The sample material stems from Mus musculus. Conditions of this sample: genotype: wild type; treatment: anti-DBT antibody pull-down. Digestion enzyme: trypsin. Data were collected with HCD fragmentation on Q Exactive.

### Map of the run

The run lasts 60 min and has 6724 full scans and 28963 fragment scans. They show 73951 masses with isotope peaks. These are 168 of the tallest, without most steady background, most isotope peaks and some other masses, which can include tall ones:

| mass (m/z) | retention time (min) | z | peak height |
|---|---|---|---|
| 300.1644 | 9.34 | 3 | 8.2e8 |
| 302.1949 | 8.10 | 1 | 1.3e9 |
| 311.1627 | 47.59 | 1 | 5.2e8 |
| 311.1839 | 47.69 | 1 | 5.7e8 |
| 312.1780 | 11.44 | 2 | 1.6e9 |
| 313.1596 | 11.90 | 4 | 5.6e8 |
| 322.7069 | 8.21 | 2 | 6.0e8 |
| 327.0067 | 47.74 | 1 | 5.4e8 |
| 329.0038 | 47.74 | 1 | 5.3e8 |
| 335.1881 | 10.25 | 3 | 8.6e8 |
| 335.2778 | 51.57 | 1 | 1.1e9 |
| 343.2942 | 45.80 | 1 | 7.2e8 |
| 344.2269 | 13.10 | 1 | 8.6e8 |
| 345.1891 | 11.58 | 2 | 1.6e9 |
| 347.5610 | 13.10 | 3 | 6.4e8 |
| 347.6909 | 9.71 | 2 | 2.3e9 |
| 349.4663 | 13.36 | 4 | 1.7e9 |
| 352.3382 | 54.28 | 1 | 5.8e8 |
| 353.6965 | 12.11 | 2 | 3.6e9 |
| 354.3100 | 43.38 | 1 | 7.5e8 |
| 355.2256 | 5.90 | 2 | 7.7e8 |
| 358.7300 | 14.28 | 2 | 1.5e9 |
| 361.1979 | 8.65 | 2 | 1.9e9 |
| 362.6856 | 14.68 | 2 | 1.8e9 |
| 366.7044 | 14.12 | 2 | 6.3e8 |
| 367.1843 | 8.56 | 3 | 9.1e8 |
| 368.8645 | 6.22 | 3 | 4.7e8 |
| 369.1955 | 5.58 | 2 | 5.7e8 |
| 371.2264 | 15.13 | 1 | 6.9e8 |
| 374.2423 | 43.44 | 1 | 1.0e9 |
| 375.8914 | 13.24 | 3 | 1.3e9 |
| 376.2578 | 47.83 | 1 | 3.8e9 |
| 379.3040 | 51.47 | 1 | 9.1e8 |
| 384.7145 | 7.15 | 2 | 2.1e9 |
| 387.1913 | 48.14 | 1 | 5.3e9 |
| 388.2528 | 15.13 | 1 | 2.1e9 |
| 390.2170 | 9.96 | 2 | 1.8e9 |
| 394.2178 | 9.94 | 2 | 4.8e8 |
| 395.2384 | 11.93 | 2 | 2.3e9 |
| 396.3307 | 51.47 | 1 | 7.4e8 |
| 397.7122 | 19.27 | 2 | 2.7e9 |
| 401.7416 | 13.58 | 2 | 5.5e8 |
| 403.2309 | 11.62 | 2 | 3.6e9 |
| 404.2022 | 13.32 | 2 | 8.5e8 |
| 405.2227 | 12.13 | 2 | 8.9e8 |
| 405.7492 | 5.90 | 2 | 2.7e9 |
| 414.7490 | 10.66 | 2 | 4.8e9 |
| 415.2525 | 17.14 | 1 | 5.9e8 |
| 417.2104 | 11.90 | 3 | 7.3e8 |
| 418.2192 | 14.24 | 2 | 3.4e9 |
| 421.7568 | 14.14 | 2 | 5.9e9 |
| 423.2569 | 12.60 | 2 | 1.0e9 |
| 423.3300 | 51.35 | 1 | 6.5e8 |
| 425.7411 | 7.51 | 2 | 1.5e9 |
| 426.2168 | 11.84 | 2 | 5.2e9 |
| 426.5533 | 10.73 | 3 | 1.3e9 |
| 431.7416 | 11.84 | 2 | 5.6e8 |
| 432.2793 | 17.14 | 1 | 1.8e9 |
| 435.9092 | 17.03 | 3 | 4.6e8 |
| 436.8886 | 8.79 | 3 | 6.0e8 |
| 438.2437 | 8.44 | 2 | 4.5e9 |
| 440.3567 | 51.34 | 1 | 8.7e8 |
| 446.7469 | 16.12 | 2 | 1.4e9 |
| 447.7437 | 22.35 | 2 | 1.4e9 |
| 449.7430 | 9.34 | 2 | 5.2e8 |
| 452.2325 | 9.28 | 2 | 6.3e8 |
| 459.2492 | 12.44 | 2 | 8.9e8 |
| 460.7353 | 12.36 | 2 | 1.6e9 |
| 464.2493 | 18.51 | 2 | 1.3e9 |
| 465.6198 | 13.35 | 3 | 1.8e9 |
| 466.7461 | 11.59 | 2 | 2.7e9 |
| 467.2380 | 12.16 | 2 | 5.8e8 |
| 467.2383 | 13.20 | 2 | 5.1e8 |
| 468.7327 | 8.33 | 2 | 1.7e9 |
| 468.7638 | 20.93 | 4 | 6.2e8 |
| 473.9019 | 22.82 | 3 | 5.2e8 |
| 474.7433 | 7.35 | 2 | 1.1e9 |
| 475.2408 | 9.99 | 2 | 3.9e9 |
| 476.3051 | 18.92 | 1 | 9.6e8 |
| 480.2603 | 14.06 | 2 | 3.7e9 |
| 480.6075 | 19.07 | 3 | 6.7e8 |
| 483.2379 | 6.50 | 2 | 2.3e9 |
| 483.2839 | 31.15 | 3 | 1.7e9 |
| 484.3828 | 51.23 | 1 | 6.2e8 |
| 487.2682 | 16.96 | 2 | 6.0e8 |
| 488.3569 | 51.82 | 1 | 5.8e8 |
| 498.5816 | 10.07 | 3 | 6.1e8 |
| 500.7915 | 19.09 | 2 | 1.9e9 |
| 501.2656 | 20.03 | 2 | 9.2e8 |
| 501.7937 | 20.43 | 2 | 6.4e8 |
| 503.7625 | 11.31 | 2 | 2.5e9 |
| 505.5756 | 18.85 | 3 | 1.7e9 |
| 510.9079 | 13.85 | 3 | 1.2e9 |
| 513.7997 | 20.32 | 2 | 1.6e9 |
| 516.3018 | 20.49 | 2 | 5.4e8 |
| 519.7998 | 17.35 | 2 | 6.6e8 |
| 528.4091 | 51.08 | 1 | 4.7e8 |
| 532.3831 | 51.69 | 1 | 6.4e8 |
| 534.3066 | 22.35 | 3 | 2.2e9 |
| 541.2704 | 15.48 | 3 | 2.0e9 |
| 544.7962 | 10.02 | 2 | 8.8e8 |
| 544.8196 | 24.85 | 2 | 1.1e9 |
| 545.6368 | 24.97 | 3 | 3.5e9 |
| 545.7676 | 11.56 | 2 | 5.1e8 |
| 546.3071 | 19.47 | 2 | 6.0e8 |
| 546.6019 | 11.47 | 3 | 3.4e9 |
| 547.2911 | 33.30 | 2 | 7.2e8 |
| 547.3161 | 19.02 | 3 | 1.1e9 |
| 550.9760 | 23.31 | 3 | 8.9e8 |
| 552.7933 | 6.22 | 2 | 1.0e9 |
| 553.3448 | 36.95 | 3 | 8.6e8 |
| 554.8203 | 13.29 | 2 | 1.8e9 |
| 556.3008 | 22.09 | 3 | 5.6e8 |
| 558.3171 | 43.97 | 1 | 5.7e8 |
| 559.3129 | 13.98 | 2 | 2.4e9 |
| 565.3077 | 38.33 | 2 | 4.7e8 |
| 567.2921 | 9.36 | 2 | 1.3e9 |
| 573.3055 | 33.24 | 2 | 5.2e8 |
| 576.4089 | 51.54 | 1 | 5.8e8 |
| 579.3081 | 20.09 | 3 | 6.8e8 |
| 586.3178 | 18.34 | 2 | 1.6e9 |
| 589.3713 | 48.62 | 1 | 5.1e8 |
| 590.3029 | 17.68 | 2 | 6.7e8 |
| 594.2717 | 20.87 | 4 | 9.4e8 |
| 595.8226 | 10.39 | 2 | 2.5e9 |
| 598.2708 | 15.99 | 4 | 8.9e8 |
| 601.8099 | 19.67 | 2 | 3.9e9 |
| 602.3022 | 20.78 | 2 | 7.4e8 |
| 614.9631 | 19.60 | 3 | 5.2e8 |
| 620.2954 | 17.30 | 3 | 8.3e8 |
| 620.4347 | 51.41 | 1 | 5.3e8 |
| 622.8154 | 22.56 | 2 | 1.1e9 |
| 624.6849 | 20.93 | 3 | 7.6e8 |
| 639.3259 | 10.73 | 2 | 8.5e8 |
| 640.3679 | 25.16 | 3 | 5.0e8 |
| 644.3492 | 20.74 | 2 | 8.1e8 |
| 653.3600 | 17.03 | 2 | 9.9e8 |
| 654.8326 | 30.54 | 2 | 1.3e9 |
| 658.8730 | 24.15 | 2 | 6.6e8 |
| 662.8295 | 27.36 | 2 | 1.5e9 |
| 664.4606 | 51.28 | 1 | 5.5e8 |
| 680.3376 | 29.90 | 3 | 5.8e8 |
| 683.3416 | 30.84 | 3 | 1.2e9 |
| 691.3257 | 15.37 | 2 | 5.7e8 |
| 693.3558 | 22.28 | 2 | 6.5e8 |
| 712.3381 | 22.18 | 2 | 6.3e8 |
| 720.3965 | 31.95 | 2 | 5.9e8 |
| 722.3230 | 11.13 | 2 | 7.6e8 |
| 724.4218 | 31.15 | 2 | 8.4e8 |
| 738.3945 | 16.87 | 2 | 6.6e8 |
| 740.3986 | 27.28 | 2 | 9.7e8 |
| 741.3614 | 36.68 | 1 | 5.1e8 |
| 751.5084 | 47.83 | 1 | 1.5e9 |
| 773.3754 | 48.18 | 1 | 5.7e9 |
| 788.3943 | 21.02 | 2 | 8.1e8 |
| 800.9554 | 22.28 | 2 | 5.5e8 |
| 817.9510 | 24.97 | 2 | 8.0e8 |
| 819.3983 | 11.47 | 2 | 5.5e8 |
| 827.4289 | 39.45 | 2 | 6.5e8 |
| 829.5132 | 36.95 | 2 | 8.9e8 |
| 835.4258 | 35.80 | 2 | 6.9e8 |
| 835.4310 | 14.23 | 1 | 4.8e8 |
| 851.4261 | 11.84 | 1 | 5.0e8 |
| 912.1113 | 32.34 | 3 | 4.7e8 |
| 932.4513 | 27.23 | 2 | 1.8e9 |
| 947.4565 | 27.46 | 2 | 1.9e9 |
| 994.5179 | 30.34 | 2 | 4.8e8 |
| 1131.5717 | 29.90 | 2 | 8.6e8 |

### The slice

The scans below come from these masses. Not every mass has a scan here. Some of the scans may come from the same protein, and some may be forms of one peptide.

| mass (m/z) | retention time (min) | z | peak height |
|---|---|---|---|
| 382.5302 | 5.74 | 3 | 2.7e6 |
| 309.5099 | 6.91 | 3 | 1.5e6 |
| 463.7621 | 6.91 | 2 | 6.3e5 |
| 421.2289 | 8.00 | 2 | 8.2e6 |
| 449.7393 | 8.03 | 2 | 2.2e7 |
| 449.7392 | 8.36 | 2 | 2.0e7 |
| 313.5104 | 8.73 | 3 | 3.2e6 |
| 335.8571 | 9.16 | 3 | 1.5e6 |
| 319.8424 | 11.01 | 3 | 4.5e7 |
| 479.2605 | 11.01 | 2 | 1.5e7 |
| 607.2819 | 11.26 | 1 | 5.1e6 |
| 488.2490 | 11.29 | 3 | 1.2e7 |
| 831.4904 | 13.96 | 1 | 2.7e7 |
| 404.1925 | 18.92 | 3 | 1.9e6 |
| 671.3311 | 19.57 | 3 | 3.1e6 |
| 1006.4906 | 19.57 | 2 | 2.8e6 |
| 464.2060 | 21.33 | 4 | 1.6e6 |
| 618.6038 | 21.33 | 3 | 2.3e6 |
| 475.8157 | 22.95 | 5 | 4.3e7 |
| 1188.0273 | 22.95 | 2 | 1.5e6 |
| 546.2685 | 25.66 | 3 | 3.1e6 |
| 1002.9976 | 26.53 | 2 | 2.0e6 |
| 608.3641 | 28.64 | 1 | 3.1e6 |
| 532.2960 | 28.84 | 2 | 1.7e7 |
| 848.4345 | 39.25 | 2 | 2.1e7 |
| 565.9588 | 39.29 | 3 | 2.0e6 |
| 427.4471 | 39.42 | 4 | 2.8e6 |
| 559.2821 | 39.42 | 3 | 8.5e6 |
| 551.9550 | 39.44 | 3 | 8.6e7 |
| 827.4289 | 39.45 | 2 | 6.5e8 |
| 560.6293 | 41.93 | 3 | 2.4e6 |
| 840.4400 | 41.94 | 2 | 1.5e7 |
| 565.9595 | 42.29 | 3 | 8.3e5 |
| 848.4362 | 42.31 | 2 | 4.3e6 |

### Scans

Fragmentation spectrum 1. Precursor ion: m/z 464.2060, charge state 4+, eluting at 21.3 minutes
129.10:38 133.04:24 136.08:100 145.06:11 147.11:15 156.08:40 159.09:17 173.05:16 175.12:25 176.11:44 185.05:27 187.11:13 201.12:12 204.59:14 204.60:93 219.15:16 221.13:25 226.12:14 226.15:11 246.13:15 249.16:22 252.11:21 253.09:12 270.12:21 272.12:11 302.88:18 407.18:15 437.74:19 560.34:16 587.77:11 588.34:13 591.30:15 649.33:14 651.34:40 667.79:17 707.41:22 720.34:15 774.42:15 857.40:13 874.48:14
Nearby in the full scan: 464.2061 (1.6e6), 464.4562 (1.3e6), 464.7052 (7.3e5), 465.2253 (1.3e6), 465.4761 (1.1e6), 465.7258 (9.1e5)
Top hit: GDVFTC[Carbamidomethyl]SVMHEALHNH [almost certain, 99%]
Explained peaks:
imm. C(cam): 133.04
a2: 145.06
y1: 156.08
b2: 173.05
y2-H2O: 252.11
y2-NH3: 253.09
y2: 270.12
b3: 272.12
y3: 407.18
y10²⁺: 587.77
y5: 591.30
y6: 720.34
y7: 857.40

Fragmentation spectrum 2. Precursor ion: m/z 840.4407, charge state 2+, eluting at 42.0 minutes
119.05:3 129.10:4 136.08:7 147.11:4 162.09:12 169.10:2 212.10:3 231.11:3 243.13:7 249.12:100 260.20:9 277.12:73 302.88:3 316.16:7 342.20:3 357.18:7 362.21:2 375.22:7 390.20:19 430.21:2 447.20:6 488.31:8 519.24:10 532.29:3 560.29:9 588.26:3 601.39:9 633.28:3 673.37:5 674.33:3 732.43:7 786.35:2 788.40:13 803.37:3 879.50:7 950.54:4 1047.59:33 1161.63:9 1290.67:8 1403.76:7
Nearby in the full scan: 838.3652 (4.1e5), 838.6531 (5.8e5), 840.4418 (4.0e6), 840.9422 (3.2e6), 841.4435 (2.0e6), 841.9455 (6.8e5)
Top hit: [Delta:H(2)C(2)]-SYLENPAFMLLDLK [highly likely, 85%]
Explained peaks:
y1-H2O: 129.10
imm. Y: 136.08
y1: 147.11
int(PA): 169.10
int(NP): 212.10
int(LE): 243.13
a2: 249.12
y2: 260.20
b2: 277.12
int(PAF): 316.16
int(LLD): 342.20
int(LEN): 357.18
a3: 362.21
y3: 375.22
b3: 390.20
int(NPAF): 430.21
int(PAFM): 447.20
y4: 488.31
b4: 519.24
int(PAFML): 560.29
y5: 601.39
b5: 633.28
int(PAFMLL): 673.37
y6: 732.43
y7: 879.50
y8: 950.54
y9: 1047.59
y10: 1161.63
y11: 1290.67
y12: 1403.76

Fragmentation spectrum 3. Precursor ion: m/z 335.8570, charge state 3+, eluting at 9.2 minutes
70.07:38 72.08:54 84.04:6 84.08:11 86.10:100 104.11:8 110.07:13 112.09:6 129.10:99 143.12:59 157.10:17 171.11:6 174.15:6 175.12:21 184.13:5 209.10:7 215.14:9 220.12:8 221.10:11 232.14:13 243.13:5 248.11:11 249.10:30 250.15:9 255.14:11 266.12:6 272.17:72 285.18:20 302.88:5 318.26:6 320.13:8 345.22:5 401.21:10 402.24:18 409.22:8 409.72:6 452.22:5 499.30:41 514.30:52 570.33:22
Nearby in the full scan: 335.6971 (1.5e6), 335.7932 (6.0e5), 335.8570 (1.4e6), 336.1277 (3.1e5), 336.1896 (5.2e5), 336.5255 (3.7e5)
Top hit: GLQHAPGIGR [almost certain, 99%]
Explained peaks:
imm. P: 70.07
imm. Q-NH3: 84.04
imm. L/I: 86.10
imm. H: 110.07
imm. R-NH3: 112.09
a2: 143.12
b2: 171.11
y1: 175.12
int(HA): 209.10
y2: 232.14
y5²⁺: 250.15
int(QH): 266.12
y3: 345.22
y4: 402.24
y5: 499.30
y6: 570.33

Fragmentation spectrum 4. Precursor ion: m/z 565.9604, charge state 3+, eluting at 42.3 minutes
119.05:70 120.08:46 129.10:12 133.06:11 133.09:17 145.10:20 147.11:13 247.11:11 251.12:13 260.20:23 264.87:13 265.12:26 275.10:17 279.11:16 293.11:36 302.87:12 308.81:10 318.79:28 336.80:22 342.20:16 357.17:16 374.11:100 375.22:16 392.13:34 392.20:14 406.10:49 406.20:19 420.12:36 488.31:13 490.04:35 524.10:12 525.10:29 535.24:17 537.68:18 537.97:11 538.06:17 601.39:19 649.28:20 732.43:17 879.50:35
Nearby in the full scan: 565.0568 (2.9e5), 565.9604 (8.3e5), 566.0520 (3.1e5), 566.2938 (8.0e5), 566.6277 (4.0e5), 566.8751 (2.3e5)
Against scan 2, this peptide measures about 15.99 Da heavier. The peaks in common include that scan's y1, y2, y3, y4, y5, y6 and y7. Shifted by that mass: scan 2's b2 to 293.11, b3 to 406.20, b4 to 535.24, b5 to 649.28.
Top hit: [Acetyl]-SYLENPAFMLLDLK [highly likely, 90%]
Explained peaks:
imm. F: 120.08
y1-H2O: 129.10
y1: 147.11
y2: 260.20
a2: 265.12
b2-H2O: 275.10
b2: 293.11
int(LLD): 342.20
int(LEN): 357.17
y3: 375.22
int(FML): 392.20
b3: 406.20
y4: 488.31
b4: 535.24
y5: 601.39
b5: 649.28
y6: 732.43
y7: 879.50

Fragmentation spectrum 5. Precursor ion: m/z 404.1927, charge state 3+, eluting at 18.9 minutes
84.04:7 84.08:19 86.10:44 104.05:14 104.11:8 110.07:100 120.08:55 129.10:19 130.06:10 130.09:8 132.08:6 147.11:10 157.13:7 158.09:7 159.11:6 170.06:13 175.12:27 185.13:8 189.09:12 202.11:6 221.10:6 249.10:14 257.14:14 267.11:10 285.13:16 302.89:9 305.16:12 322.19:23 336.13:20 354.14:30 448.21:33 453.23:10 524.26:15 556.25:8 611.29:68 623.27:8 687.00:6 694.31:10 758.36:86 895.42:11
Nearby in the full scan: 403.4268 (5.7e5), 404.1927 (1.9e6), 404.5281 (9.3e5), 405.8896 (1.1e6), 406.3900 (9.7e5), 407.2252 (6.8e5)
Top hit: VSEHFSAMFR [almost certain, 99%]
Explained peaks:
imm. E-H2O: 84.04
imm. M: 104.05
imm. H: 110.07
imm. F: 120.08
y1-NH3: 158.09
a2: 159.11
y1: 175.12
int(EH-H2O): 249.10
int(HF-CO): 257.14
int(EH): 267.11
int(HF): 285.13
y2-NH3: 305.16
y2: 322.19
int(SEH-H2O): 336.13
int(SEH): 354.14
y7²⁺: 448.21
y3: 453.23
y4: 524.26
y9²⁺: 556.25
y5: 611.29
y6: 758.36
y7: 895.42

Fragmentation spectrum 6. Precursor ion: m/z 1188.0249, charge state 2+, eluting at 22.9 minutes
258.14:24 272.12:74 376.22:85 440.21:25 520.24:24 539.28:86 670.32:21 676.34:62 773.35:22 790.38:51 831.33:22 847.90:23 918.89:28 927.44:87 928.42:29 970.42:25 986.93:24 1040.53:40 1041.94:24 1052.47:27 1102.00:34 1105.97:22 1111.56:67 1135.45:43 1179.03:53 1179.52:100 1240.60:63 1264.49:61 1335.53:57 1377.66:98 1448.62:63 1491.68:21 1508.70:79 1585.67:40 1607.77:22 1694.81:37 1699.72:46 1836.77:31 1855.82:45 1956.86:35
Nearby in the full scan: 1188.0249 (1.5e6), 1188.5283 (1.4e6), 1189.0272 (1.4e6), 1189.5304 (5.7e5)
Top hit: GNVFSC[Carbamidomethyl]SVM[Oxidation]HEALHNHYTQK [highly likely, 90%]
Explained peaks:
y2-NH3: 258.14
y3: 376.22
y4: 539.28
y5: 676.34
y6-NH3: 773.35
y6: 790.38
b16²⁺: 918.89
y7: 927.44
y16-H2O²⁺: 970.42
y8: 1040.53
b18-H2O²⁺: 1041.94
b19-H2O²⁺: 1105.97
y9: 1111.56
b10: 1135.45
parent-H2O²⁺: 1179.03
parent-NH3²⁺: 1179.52
y10: 1240.60
b11: 1264.49
b12: 1335.53
y11: 1377.66
b13: 1448.62
b14: 1585.67
b15: 1699.72
b16: 1836.77

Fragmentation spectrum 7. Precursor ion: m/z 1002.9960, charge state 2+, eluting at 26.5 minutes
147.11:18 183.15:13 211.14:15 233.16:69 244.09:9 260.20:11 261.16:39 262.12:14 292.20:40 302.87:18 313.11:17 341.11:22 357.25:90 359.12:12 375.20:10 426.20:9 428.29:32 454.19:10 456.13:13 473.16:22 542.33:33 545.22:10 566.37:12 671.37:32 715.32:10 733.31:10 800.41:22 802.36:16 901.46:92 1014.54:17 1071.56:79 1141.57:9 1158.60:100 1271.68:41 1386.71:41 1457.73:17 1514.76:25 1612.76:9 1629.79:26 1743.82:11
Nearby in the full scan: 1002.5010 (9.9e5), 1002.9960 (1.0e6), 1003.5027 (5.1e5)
Top hit: IFNN[Deamidated]GADLSGITEENAPLK via the M+1 peak [highly likely, 90%]
Explained peaks:
y1: 147.11
int(PL-CO): 183.15
int(PL): 211.14
a2: 233.16
int(EN): 244.09
y2: 260.20
b2: 261.16
int(FN): 262.12
y3: 357.25
int(N[Deamidated]GAD): 359.12
b3: 375.20
y4: 428.29
y5: 542.33
y6: 671.37
b7: 733.31
y7: 800.41
y8: 901.46
y9: 1014.54
y10: 1071.56
y11-NH3: 1141.57
y11: 1158.60
y12: 1271.68
y13: 1386.71
y14: 1457.73
y15: 1514.76
y16-NH3: 1612.76
y16: 1629.79
y17: 1743.82

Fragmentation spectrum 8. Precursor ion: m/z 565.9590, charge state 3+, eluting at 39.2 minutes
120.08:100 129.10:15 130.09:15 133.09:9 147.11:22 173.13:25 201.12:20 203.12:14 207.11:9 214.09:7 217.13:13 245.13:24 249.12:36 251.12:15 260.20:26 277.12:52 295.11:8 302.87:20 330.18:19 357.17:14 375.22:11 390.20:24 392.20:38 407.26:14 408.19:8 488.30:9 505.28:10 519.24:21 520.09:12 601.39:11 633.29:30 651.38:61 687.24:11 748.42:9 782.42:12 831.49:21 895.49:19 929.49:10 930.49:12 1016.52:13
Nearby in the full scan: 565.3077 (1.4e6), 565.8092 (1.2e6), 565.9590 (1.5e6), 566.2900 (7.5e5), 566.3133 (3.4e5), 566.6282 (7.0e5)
Against scan 2, this peptide measures about 15.99 Da heavier. Recurring here: scan 2's b3, b4, b5, y1, y2, y3, y4 and y5. Shifted by that mass: scan 2's y6 to 748.42, y7 to 895.49.
Top hit: [Delta:H(2)C(2)]-SYLENPAFM[Oxidation]LLDLK [highly likely, 85%]
Explained peaks:
imm. F: 120.08
y1-H2O: 129.10
y1-NH3: 130.09
y1: 147.11
a2: 249.12
y2: 260.20
b2: 277.12
int(FM[Oxidation]): 295.11
int(LEN): 357.17
y3: 375.22
b3: 390.20
int(FM[Oxidation]L): 408.19
y4: 488.30
b4: 519.24
y5: 601.39
b5: 633.29
y6: 748.42
y7-CH4SO: 831.49
y7: 895.49

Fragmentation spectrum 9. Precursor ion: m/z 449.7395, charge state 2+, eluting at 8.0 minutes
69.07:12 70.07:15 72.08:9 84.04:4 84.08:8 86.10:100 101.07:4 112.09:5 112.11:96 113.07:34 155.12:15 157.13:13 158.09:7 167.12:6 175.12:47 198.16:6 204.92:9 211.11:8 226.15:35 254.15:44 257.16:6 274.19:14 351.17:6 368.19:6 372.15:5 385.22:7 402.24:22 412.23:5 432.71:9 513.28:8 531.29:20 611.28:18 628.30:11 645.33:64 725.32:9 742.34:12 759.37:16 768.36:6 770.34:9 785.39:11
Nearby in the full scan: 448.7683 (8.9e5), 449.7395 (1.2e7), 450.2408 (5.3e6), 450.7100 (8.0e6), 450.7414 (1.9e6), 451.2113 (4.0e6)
Top hit: [Carbamidomethyl]-VPNENIR [more likely than not, 70%]
Explained peaks:
imm. P: 70.07
imm. V: 72.08
imm. E-H2O: 84.04
imm. L/I: 86.10
imm. R-NH3: 112.09
y1-NH3: 158.09
y1: 175.12
a2: 226.15
b2: 254.15
b3-NH3: 351.17
b3: 368.19
y3-NH3: 385.22
y3: 402.24
y4-H2O: 513.28
y4: 531.29
b5: 611.28
y5-NH3: 628.30
y5: 645.33

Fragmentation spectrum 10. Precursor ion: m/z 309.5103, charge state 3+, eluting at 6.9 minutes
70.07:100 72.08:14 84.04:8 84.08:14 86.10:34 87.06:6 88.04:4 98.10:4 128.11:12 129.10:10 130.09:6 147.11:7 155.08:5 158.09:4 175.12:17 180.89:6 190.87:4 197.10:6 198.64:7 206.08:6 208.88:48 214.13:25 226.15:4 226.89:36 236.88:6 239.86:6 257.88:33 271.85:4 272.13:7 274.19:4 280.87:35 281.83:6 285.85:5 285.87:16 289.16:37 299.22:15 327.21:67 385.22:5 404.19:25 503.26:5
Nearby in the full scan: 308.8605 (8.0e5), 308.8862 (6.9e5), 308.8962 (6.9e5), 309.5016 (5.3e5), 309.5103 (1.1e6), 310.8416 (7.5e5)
Top hit: GRIPVN[Deamidated]NR [almost certain, 99%]
Explained peaks:
imm. P: 70.07
imm. V: 72.08
imm. L/I: 86.10
imm. N: 87.06
y1-NH3: 158.09
y1: 175.12
b2-NH3: 197.10
b2: 214.13
y2-NH3: 272.13
y2: 289.16
a3: 299.22
b3: 327.21
y3: 404.19
y4: 503.26

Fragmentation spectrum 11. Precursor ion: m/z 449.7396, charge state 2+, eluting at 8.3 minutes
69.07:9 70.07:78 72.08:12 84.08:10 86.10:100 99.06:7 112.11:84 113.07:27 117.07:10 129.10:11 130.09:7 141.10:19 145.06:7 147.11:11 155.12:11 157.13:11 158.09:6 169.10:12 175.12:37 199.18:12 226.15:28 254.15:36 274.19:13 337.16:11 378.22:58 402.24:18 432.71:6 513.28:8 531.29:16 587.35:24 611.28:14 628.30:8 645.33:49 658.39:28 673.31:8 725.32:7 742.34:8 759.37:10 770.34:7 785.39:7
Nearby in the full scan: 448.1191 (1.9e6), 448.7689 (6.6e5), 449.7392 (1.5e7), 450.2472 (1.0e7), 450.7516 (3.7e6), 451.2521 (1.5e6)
Top hit: [Carbamidomethyl]-VPNENIR [more likely than not, 65%]
Explained peaks:
imm. P: 70.07
imm. V: 72.08
imm. L/I: 86.10
a1: 129.10
y1-NH3: 158.09
y1: 175.12
a2: 226.15
b2: 254.15
y3: 402.24
y4-H2O: 513.28
y4: 531.29
b5: 611.28
y5-NH3: 628.30
y5: 645.33

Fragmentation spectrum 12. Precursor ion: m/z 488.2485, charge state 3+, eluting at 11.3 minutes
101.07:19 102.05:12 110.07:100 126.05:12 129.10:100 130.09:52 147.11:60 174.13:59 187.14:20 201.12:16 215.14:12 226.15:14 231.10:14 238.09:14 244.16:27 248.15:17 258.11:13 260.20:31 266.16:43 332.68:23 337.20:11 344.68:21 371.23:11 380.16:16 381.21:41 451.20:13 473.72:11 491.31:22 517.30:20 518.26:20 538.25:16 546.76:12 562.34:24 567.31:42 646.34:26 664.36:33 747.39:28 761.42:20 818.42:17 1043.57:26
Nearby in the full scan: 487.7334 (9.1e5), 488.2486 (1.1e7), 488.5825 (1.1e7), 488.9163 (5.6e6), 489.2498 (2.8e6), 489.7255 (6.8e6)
Top hit: unknown

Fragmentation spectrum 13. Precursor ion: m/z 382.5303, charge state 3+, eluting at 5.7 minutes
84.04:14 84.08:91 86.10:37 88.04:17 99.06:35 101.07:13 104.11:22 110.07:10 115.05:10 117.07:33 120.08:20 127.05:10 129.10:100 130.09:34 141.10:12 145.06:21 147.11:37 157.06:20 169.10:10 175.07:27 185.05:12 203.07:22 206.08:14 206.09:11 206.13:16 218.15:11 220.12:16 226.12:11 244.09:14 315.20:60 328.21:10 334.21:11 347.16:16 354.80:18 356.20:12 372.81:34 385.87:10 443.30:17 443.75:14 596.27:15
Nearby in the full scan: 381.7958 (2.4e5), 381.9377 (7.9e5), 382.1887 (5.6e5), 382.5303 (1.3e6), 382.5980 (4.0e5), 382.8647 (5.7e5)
Top hit: GSDSDQLKPAK [almost certain, 99%]
Explained peaks:
imm. Q-NH3: 84.04
imm. K-NH3: 84.08
imm. L/I: 86.10
imm. D: 88.04
imm. Q: 101.07
a2: 117.07
b2-H2O: 127.05
y1-H2O: 129.10
y1-NH3: 130.09
b2: 145.06
y1: 147.11
y2: 218.15
y3: 315.20
y6-NH3²⁺: 334.21
y4: 443.30
y8²⁺: 443.75

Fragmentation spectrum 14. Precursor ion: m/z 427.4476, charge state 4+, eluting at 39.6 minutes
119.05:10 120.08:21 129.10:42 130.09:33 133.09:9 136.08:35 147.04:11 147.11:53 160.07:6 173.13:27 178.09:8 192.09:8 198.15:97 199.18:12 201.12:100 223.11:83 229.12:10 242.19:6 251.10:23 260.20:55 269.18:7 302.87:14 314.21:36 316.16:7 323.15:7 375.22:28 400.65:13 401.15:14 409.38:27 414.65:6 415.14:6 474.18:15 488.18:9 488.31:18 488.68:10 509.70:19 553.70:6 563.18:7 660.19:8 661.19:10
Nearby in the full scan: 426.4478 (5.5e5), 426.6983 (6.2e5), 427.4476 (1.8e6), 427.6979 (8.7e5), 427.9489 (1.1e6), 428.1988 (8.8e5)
Top hit: SYLENPAFMLLDLK, carrying an iron(III) ion in place of three protons (+52.911 Da) at an undetermined site [about even, 40%]
Explained peaks:
imm. F: 120.08
y1-H2O: 129.10
y1-NH3: 130.09
imm. Y: 136.08
y1: 147.11
a2: 223.11
y2-H2O: 242.19
b2: 251.10
y2: 260.20
int(PAF): 316.16
y3: 375.22
y4: 488.31

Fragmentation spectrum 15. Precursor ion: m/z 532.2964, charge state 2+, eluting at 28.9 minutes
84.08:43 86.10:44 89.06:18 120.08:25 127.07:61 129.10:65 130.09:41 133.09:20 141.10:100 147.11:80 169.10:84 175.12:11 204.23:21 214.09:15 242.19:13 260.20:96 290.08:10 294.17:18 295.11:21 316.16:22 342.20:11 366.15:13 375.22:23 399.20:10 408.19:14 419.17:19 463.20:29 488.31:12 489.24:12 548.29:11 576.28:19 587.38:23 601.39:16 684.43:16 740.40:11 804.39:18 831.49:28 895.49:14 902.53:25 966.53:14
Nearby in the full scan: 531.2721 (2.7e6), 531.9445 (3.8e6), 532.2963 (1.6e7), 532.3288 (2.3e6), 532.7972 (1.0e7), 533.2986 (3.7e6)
Relative to scan 8, the neutral mass is about 632.28 Da lighter. Shared peaks include that scan's y1, y2, y3, y4, y5 and y7.
Top hit: PAFM[Oxidation]LLDLK [almost certain, 99%]
Explained peaks:
imm. K-NH3: 84.08
imm. L/I: 86.10
imm. F: 120.08
y1-H2O: 129.10
y1-NH3: 130.09
a2: 141.10
y1: 147.11
b2: 169.10
y2-H2O: 242.19
y2: 260.20
int(FM[Oxidation]): 295.11
b3: 316.16
int(LLD): 342.20
int(AFM[Oxidation]): 366.15
y3: 375.22
b4-CH4SO: 399.20
int(FM[Oxidation]L): 408.19
b4: 463.20
y4: 488.31
int(M[Oxidation]LLD): 489.24
a5: 548.29
b5: 576.28
y5: 601.39
y6-CH4SO: 684.43
b7-CH4SO: 740.40
b7: 804.39
y7-CH4SO: 831.49
y7: 895.49
y8-CH4SO: 902.53
y8: 966.53

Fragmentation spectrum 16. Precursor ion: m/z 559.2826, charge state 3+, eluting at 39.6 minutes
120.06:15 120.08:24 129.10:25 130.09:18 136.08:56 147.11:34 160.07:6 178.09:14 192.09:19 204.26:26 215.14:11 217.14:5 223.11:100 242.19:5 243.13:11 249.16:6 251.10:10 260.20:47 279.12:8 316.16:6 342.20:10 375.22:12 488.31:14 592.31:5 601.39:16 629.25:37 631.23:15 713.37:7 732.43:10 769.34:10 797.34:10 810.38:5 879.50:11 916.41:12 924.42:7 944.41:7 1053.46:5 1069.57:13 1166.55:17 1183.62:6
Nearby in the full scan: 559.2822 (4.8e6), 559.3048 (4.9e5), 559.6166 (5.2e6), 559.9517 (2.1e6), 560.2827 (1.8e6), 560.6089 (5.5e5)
Top hit: unknown

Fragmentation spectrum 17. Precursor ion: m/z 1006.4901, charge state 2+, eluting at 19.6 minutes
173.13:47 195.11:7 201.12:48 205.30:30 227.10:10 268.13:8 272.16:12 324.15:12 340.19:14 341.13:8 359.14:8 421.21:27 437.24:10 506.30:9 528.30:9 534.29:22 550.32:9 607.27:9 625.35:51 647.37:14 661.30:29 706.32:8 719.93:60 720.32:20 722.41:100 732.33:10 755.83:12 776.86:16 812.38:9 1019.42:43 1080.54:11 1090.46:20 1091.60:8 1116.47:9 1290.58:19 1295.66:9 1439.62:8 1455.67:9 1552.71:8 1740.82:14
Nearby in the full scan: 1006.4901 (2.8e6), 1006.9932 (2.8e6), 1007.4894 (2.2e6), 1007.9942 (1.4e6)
Top hit: TVAPSTC[Carbamidomethyl]SKPTC[Carbamidomethyl]PPPELLG [highly likely, 90%]
Explained peaks:
a2: 173.13
int(PP): 195.11
b2: 201.12
int(PE): 227.10
b3: 272.16
int(PPE): 324.15
int(PEL): 340.19
int(PTC[Carbamidomethyl]-H2O): 341.13
int(PTC[Carbamidomethyl]): 359.14
int(PPPE): 421.21
int(PPEL): 437.24
y5: 528.30
int(PPPEL): 534.29
int(PPELL): 550.32
y6: 625.35
int(PPPELL): 647.37
int(PSTC[Carbamidomethyl]SK): 661.30
y7: 722.41
y10: 1080.54
b12: 1290.58
y12: 1295.66
y16: 1740.82

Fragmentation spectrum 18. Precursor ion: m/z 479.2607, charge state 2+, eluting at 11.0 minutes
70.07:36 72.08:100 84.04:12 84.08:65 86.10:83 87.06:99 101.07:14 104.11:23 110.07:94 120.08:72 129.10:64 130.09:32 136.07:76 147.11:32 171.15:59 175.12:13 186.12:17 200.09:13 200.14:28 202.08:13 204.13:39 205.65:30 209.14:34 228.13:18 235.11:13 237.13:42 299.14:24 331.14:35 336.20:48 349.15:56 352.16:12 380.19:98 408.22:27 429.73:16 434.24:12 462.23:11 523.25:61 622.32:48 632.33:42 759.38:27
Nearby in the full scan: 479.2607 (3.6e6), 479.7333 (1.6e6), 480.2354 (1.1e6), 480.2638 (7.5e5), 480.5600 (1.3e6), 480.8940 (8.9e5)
Top hit: VVHVN[Deamidated]GFGK [almost certain, 99%]
Explained peaks:
imm. V: 72.08
imm. K-NH3: 84.08
imm. H: 110.07
imm. F: 120.08
y1-H2O: 129.10
y1-NH3: 130.09
y1: 147.11
a2: 171.15
y2-H2O: 186.12
y2: 204.13
int(VH-CO): 209.14
int(VH): 237.13
b3: 336.20
int(HVN[Deamidated]): 352.16
y7²⁺: 380.19
y4: 408.22
y8²⁺: 429.73
y5: 523.25
y6: 622.32
y7: 759.38

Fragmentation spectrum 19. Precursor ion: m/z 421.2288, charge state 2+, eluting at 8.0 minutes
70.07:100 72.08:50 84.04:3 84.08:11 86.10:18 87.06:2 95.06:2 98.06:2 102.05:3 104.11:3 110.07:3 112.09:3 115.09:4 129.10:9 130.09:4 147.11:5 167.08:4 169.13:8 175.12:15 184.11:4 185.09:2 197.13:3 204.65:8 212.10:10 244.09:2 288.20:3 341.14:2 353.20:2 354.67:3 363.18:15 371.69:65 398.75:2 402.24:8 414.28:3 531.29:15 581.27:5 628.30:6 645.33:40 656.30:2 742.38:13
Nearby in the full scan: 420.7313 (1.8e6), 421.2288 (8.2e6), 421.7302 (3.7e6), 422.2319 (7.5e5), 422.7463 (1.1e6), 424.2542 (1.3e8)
Top hit: VPNENIR [almost certain, 99%]
Explained peaks:
imm. P: 70.07
imm. V: 72.08
imm. E-H2O: 84.04
imm. L/I: 86.10
imm. N: 87.06
imm. E: 102.05
imm. R-NH3: 112.09
a2: 169.13
y1: 175.12
int(PN-CO): 184.11
b2: 197.13
int(PN): 212.10
int(NE): 244.09
y2: 288.20
int(PNE): 341.14
y6-NH3²⁺: 363.18
y6²⁺: 371.69
y3: 402.24
y4: 531.29
y5-NH3: 628.30
y5: 645.33
y6: 742.38

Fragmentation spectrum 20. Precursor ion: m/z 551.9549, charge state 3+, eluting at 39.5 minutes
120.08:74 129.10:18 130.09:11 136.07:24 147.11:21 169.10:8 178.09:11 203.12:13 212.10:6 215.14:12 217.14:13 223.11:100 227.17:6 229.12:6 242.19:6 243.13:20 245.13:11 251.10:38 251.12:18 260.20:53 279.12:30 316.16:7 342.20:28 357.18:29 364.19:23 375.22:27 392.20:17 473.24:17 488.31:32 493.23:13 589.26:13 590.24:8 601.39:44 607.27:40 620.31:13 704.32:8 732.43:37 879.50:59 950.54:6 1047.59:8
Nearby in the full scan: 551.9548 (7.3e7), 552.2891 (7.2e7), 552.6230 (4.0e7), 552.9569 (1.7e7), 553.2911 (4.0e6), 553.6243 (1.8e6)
Compared with scan 2, the neutral mass is about 26.02 Da lighter. Shared peaks include scan 2's y2, y3, y4, y5, y6, y7, y8 and y9. Shifted by that mass: scan 2's b2 to 251.10, b3 to 364.19, b4 to 493.23, b5 to 607.27.
Top hit: SYLENPAFMLLDLK [almost certain, 99%]
Explained peaks:
imm. F: 120.08
y1-H2O: 129.10
y1-NH3: 130.09
imm. Y: 136.07
y1: 147.11
int(PA): 169.10
int(NP): 212.10
int(LE-CO): 215.14
int(ML-CO): 217.14
a2: 223.11
int(LL): 227.17
int(LD): 229.12
y2-H2O: 242.19
int(LE): 243.13
int(ML): 245.13
b2: 251.10
int(FM-CO): 251.12
y2: 260.20
int(FM): 279.12
int(PAF): 316.16
int(LLD): 342.20
int(LEN): 357.18
b3: 364.19
y3: 375.22
int(FML): 392.20
int(MLLD): 473.24
y4: 488.31
b4: 493.23
b5-H2O: 589.26
b5-NH3: 590.24
y5: 601.39
b5: 607.27
b6: 704.32
y6: 732.43
y7: 879.50
y8: 950.54
y9: 1047.59

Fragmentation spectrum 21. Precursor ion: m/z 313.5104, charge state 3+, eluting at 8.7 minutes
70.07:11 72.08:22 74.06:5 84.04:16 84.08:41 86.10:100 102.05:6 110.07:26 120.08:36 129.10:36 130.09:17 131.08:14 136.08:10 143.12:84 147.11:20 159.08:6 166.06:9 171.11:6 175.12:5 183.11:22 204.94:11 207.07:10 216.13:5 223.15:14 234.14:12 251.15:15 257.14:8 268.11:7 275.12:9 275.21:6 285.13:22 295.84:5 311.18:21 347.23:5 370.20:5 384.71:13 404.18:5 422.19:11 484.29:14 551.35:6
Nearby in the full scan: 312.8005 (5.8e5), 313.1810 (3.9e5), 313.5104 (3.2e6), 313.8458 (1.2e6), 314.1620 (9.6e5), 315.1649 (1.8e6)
Top hit: GLFHHISK [almost certain, 99%]
Explained peaks:
y1²⁺: 74.06
imm. K-NH3: 84.08
imm. L/I: 86.10
imm. H: 110.07
imm. F: 120.08
y1-H2O: 129.10
y1-NH3: 130.09
a2: 143.12
y1: 147.11
b2: 171.11
y2-H2O: 216.13
int(HI-CO): 223.15
y2: 234.14
int(HI): 251.15
int(FH-CO): 257.14
int(HH): 275.12
int(FH): 285.13
y5²⁺: 311.18
y3: 347.23
y6²⁺: 384.71
int(FHH): 422.19
y4: 484.29

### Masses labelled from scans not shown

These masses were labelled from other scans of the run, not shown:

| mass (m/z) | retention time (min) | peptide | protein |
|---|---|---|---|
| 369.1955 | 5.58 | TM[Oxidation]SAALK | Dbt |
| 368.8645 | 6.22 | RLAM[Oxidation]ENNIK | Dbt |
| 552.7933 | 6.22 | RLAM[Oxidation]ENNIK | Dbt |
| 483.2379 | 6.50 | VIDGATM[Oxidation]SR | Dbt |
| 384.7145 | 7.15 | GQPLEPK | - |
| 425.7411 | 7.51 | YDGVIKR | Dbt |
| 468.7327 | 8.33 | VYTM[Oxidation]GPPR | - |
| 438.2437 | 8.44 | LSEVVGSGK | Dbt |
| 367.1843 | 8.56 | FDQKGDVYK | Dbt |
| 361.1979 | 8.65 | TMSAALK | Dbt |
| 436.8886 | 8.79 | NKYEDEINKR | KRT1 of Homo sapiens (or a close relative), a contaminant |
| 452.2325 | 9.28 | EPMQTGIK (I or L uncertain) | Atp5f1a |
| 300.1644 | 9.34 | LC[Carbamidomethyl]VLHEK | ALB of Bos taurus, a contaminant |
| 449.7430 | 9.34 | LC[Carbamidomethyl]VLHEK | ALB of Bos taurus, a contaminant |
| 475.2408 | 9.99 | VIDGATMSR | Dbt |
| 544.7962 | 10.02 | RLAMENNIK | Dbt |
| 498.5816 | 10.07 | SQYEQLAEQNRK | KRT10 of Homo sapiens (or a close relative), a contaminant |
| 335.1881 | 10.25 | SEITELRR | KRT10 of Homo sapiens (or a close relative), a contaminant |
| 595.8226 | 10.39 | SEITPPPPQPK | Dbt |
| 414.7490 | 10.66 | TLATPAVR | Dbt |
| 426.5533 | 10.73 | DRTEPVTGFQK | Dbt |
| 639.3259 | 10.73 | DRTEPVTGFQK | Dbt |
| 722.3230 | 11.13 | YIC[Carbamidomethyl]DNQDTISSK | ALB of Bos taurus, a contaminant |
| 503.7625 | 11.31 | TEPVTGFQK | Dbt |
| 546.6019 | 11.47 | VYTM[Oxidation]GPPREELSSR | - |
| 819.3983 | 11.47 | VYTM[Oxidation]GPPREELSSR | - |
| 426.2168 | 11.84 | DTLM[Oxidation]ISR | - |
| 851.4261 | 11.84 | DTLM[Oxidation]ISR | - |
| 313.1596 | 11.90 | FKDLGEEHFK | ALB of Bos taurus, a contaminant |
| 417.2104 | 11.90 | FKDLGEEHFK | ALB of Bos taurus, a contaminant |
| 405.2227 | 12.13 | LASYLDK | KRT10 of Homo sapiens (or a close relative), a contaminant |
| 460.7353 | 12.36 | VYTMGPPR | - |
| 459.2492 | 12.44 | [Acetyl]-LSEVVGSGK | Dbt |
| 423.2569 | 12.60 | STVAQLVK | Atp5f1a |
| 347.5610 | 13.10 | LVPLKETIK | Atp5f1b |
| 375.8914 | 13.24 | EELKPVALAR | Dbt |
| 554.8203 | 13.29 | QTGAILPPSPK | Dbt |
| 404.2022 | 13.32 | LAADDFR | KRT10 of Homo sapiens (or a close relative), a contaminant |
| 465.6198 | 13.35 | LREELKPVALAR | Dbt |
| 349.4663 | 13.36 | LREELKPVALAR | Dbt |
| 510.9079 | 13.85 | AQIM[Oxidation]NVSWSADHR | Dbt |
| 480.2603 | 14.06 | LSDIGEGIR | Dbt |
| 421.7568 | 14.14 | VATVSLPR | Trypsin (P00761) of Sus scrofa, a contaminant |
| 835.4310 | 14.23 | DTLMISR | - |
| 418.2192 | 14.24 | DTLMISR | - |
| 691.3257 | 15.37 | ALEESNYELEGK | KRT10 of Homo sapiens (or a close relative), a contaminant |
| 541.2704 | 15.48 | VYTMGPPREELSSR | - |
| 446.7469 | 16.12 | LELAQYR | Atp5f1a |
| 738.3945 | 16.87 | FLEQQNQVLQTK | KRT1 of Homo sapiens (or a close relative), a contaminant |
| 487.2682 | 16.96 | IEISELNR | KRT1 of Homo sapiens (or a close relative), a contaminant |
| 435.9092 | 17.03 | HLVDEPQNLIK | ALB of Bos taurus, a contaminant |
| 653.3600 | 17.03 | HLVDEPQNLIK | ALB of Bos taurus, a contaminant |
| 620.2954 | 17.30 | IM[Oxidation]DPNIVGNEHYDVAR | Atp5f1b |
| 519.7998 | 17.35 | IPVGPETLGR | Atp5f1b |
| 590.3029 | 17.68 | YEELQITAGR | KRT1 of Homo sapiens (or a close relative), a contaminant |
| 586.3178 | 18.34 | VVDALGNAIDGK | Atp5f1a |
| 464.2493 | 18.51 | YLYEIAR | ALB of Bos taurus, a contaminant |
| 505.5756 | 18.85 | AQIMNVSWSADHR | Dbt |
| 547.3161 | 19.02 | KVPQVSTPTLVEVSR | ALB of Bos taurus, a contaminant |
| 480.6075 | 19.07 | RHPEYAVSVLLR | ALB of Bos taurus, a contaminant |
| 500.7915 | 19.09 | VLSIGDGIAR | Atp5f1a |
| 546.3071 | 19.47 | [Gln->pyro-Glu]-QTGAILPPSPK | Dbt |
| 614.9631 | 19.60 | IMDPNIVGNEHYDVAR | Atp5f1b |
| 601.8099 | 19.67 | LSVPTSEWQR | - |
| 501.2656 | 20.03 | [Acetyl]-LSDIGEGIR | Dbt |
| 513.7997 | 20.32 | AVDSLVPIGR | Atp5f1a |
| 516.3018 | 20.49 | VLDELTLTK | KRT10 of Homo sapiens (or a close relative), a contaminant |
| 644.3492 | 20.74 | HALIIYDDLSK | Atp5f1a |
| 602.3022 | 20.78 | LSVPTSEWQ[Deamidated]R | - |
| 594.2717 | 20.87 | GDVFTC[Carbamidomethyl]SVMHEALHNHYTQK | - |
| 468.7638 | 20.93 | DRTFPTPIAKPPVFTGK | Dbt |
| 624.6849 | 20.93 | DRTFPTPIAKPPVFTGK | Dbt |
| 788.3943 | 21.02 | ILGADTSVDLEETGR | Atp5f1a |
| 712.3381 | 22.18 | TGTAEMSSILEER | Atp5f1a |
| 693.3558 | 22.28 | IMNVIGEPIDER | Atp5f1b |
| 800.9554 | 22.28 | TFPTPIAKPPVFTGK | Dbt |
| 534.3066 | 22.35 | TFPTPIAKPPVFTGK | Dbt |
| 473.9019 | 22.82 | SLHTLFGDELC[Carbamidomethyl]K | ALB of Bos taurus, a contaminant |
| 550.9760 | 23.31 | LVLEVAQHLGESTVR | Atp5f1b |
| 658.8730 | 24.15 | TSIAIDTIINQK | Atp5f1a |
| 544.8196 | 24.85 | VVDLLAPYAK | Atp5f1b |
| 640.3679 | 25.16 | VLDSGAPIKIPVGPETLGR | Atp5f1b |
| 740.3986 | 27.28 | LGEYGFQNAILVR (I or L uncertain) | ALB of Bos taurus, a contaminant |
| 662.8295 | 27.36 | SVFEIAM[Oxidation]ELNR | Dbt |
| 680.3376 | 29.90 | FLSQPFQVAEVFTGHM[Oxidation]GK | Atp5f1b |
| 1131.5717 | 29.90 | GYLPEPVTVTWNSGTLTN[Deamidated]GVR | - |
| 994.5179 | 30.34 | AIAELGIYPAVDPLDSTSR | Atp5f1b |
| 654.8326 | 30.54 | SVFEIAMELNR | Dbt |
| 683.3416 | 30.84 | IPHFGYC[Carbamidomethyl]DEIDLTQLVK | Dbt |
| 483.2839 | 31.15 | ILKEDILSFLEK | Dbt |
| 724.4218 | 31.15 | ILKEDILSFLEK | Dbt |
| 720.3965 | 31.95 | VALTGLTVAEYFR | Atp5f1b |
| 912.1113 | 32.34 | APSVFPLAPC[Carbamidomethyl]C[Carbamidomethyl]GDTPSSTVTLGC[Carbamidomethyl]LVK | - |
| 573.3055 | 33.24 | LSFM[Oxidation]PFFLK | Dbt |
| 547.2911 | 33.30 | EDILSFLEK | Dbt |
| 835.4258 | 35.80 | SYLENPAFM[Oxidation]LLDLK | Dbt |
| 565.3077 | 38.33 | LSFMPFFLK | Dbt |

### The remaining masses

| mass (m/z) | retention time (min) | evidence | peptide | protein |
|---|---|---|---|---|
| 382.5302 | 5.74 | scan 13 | GSDSDQLKPAK | Etfdh |
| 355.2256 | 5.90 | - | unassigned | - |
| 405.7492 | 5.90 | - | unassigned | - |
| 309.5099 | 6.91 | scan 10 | GRIPVN[Deamidated]NR | Dld |
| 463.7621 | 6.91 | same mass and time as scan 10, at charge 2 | GRIPVN[Deamidated]NR | Dld |
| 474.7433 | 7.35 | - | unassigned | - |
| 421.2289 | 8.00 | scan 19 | VPNENIR | Smyd1 |
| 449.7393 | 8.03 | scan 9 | [Carbamidomethyl]-VPNENIR (uncertain) | Smyd1, if the peptide is right |
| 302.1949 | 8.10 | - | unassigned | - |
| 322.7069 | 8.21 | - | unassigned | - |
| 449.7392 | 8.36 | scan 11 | [Carbamidomethyl]-VPNENIR (uncertain) | Smyd1, if the peptide is right |
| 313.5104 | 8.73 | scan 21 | GLFHHISK | Mlycd |
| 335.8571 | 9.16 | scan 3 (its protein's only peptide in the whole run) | GLQHAPGIGR | Foxred1 (rests on one peptide) |
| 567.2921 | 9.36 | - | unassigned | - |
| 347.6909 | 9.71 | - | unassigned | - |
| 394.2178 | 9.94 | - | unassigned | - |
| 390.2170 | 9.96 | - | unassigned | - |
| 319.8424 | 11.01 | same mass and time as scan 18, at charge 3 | VVHVN[Deamidated]GFGK | Dld |
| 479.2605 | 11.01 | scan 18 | VVHVN[Deamidated]GFGK | Dld |
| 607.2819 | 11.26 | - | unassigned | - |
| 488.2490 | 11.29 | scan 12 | unassigned | - |
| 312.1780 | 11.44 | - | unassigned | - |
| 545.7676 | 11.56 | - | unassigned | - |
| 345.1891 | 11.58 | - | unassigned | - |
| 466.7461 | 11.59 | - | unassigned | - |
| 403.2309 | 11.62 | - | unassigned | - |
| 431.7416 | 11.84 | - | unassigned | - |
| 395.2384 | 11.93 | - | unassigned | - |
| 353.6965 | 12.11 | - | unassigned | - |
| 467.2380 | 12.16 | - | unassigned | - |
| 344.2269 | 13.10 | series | probably a PEG-type polymer or detergent, in a series with steps of C2H4O | - |
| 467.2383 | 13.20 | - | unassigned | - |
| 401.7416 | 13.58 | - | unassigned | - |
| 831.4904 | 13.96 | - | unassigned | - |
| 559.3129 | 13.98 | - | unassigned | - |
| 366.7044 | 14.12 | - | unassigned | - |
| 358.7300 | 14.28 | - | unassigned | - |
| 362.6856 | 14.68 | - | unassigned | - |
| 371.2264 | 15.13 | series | probably a PEG-type polymer or detergent, in a series with steps of C2H4O | - |
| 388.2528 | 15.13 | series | probably a PEG-type polymer or detergent, in a series with steps of C2H4O | - |
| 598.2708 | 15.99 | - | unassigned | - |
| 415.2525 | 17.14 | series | probably a PEG-type polymer or detergent, in a series with steps of C2H4O | - |
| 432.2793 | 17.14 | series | probably a PEG-type polymer or detergent, in a series with steps of C2H4O | - |
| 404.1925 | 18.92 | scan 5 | VSEHFSAMFR | Tubb1 |
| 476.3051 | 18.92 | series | probably a PEG-type polymer or detergent, in a series with steps of C2H4O | - |
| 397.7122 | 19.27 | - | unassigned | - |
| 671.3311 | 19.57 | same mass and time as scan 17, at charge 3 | TVAPSTC[Carbamidomethyl]SKPTC[Carbamidomethyl]PPPELLG | - |
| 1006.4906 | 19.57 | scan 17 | TVAPSTC[Carbamidomethyl]SKPTC[Carbamidomethyl]PPPELLG | - |
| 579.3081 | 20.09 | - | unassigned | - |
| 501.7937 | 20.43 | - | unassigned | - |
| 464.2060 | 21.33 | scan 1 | GDVFTC[Carbamidomethyl]SVMHEALHNH | - |
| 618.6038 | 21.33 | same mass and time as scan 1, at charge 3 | GDVFTC[Carbamidomethyl]SVMHEALHNH | - |
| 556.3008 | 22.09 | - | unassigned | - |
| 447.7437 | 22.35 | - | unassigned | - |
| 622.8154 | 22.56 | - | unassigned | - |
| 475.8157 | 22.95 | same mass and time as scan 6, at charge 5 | GNVFSC[Carbamidomethyl]SVM[Oxidation]HEALHNHYTQK | Anti-lox-1 15C4 heavy chain (A0A097PUG1) |
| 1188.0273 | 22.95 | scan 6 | GNVFSC[Carbamidomethyl]SVM[Oxidation]HEALHNHYTQK | Anti-lox-1 15C4 heavy chain (A0A097PUG1) |
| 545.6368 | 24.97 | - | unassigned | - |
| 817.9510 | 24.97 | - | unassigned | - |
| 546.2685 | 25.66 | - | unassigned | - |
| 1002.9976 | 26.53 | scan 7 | IFNN[Deamidated]GADLSGITEENAPLK via the M+1 peak | Serpina1c (or a close relative) |
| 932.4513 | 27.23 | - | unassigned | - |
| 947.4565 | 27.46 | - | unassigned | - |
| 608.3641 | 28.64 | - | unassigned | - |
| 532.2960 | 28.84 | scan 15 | PAFM[Oxidation]LLDLK | Dbt |
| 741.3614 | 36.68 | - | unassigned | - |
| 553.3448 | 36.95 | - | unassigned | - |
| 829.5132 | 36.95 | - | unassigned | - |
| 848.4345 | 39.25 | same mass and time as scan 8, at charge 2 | [Delta:H(2)C(2)]-SYLENPAFM[Oxidation]LLDLK | Dbt |
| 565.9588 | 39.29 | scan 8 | [Delta:H(2)C(2)]-SYLENPAFM[Oxidation]LLDLK | Dbt |
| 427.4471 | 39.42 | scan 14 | SYLENPAFMLLDLK plus an iron(III) ion in place of three protons (+52.911 Da), site not determined (only a guess) | Dbt, if the peptide is right |
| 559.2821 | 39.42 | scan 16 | unassigned | - |
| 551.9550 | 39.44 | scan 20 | SYLENPAFMLLDLK | Dbt |
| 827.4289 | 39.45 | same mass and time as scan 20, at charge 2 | SYLENPAFMLLDLK | Dbt |
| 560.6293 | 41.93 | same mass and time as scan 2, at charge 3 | [Delta:H(2)C(2)]-SYLENPAFMLLDLK | Dbt |
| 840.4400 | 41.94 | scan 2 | [Delta:H(2)C(2)]-SYLENPAFMLLDLK | Dbt |
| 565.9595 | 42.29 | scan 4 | [Acetyl]-SYLENPAFMLLDLK | Dbt |
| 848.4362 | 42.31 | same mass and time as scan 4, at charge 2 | [Acetyl]-SYLENPAFMLLDLK | Dbt |
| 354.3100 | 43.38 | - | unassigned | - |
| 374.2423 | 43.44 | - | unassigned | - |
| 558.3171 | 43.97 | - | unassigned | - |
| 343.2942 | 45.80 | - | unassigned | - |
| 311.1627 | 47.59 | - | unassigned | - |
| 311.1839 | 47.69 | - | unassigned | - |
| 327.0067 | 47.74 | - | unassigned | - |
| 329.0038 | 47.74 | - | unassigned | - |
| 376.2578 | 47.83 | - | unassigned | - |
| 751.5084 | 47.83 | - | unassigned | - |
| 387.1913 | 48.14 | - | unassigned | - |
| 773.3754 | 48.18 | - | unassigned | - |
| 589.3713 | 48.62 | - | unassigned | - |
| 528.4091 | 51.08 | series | probably a PEG-type polymer or detergent, in a series with steps of C2H4O | - |
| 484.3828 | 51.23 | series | probably a PEG-type polymer or detergent, in a series with steps of C2H4O | - |
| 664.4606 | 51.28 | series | probably a PEG-type polymer or detergent, in a series with steps of C2H4O | - |
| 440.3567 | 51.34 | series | probably a PEG-type polymer or detergent, in a series with steps of C2H4O | - |
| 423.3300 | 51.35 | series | probably a PEG-type polymer or detergent, in a series with steps of C2H4O | - |
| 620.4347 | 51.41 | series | probably a PEG-type polymer or detergent, in a series with steps of C2H4O | - |
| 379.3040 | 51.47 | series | probably a PEG-type polymer or detergent, in a series with steps of C2H4O | - |
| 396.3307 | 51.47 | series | probably a PEG-type polymer or detergent, in a series with steps of C2H4O | - |
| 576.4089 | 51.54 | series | probably a PEG-type polymer or detergent, in a series with steps of C2H4O | - |
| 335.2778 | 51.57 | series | probably a PEG-type polymer or detergent, in a series with steps of C2H4O | - |
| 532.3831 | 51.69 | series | probably a PEG-type polymer or detergent, in a series with steps of C2H4O | - |
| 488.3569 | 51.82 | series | probably a PEG-type polymer or detergent, in a series with steps of C2H4O | - |
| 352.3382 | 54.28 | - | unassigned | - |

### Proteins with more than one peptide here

- Scans 2, 4, 8, 15 and 20: 2 peptides of Lipoamide acyltransferase component of branched-chain alpha-keto acid dehydrogenase complex, mitochondrial (Dbt, P53395). These scans cover residues 469-482 of its 482 residues. Scan 14 may belong here too.
- Scans 10 and 18: 2 peptides of Dihydrolipoyl dehydrogenase, mitochondrial (Dld, O08749). These scans cover residues 147-155 and 335-342 of its 509 residues.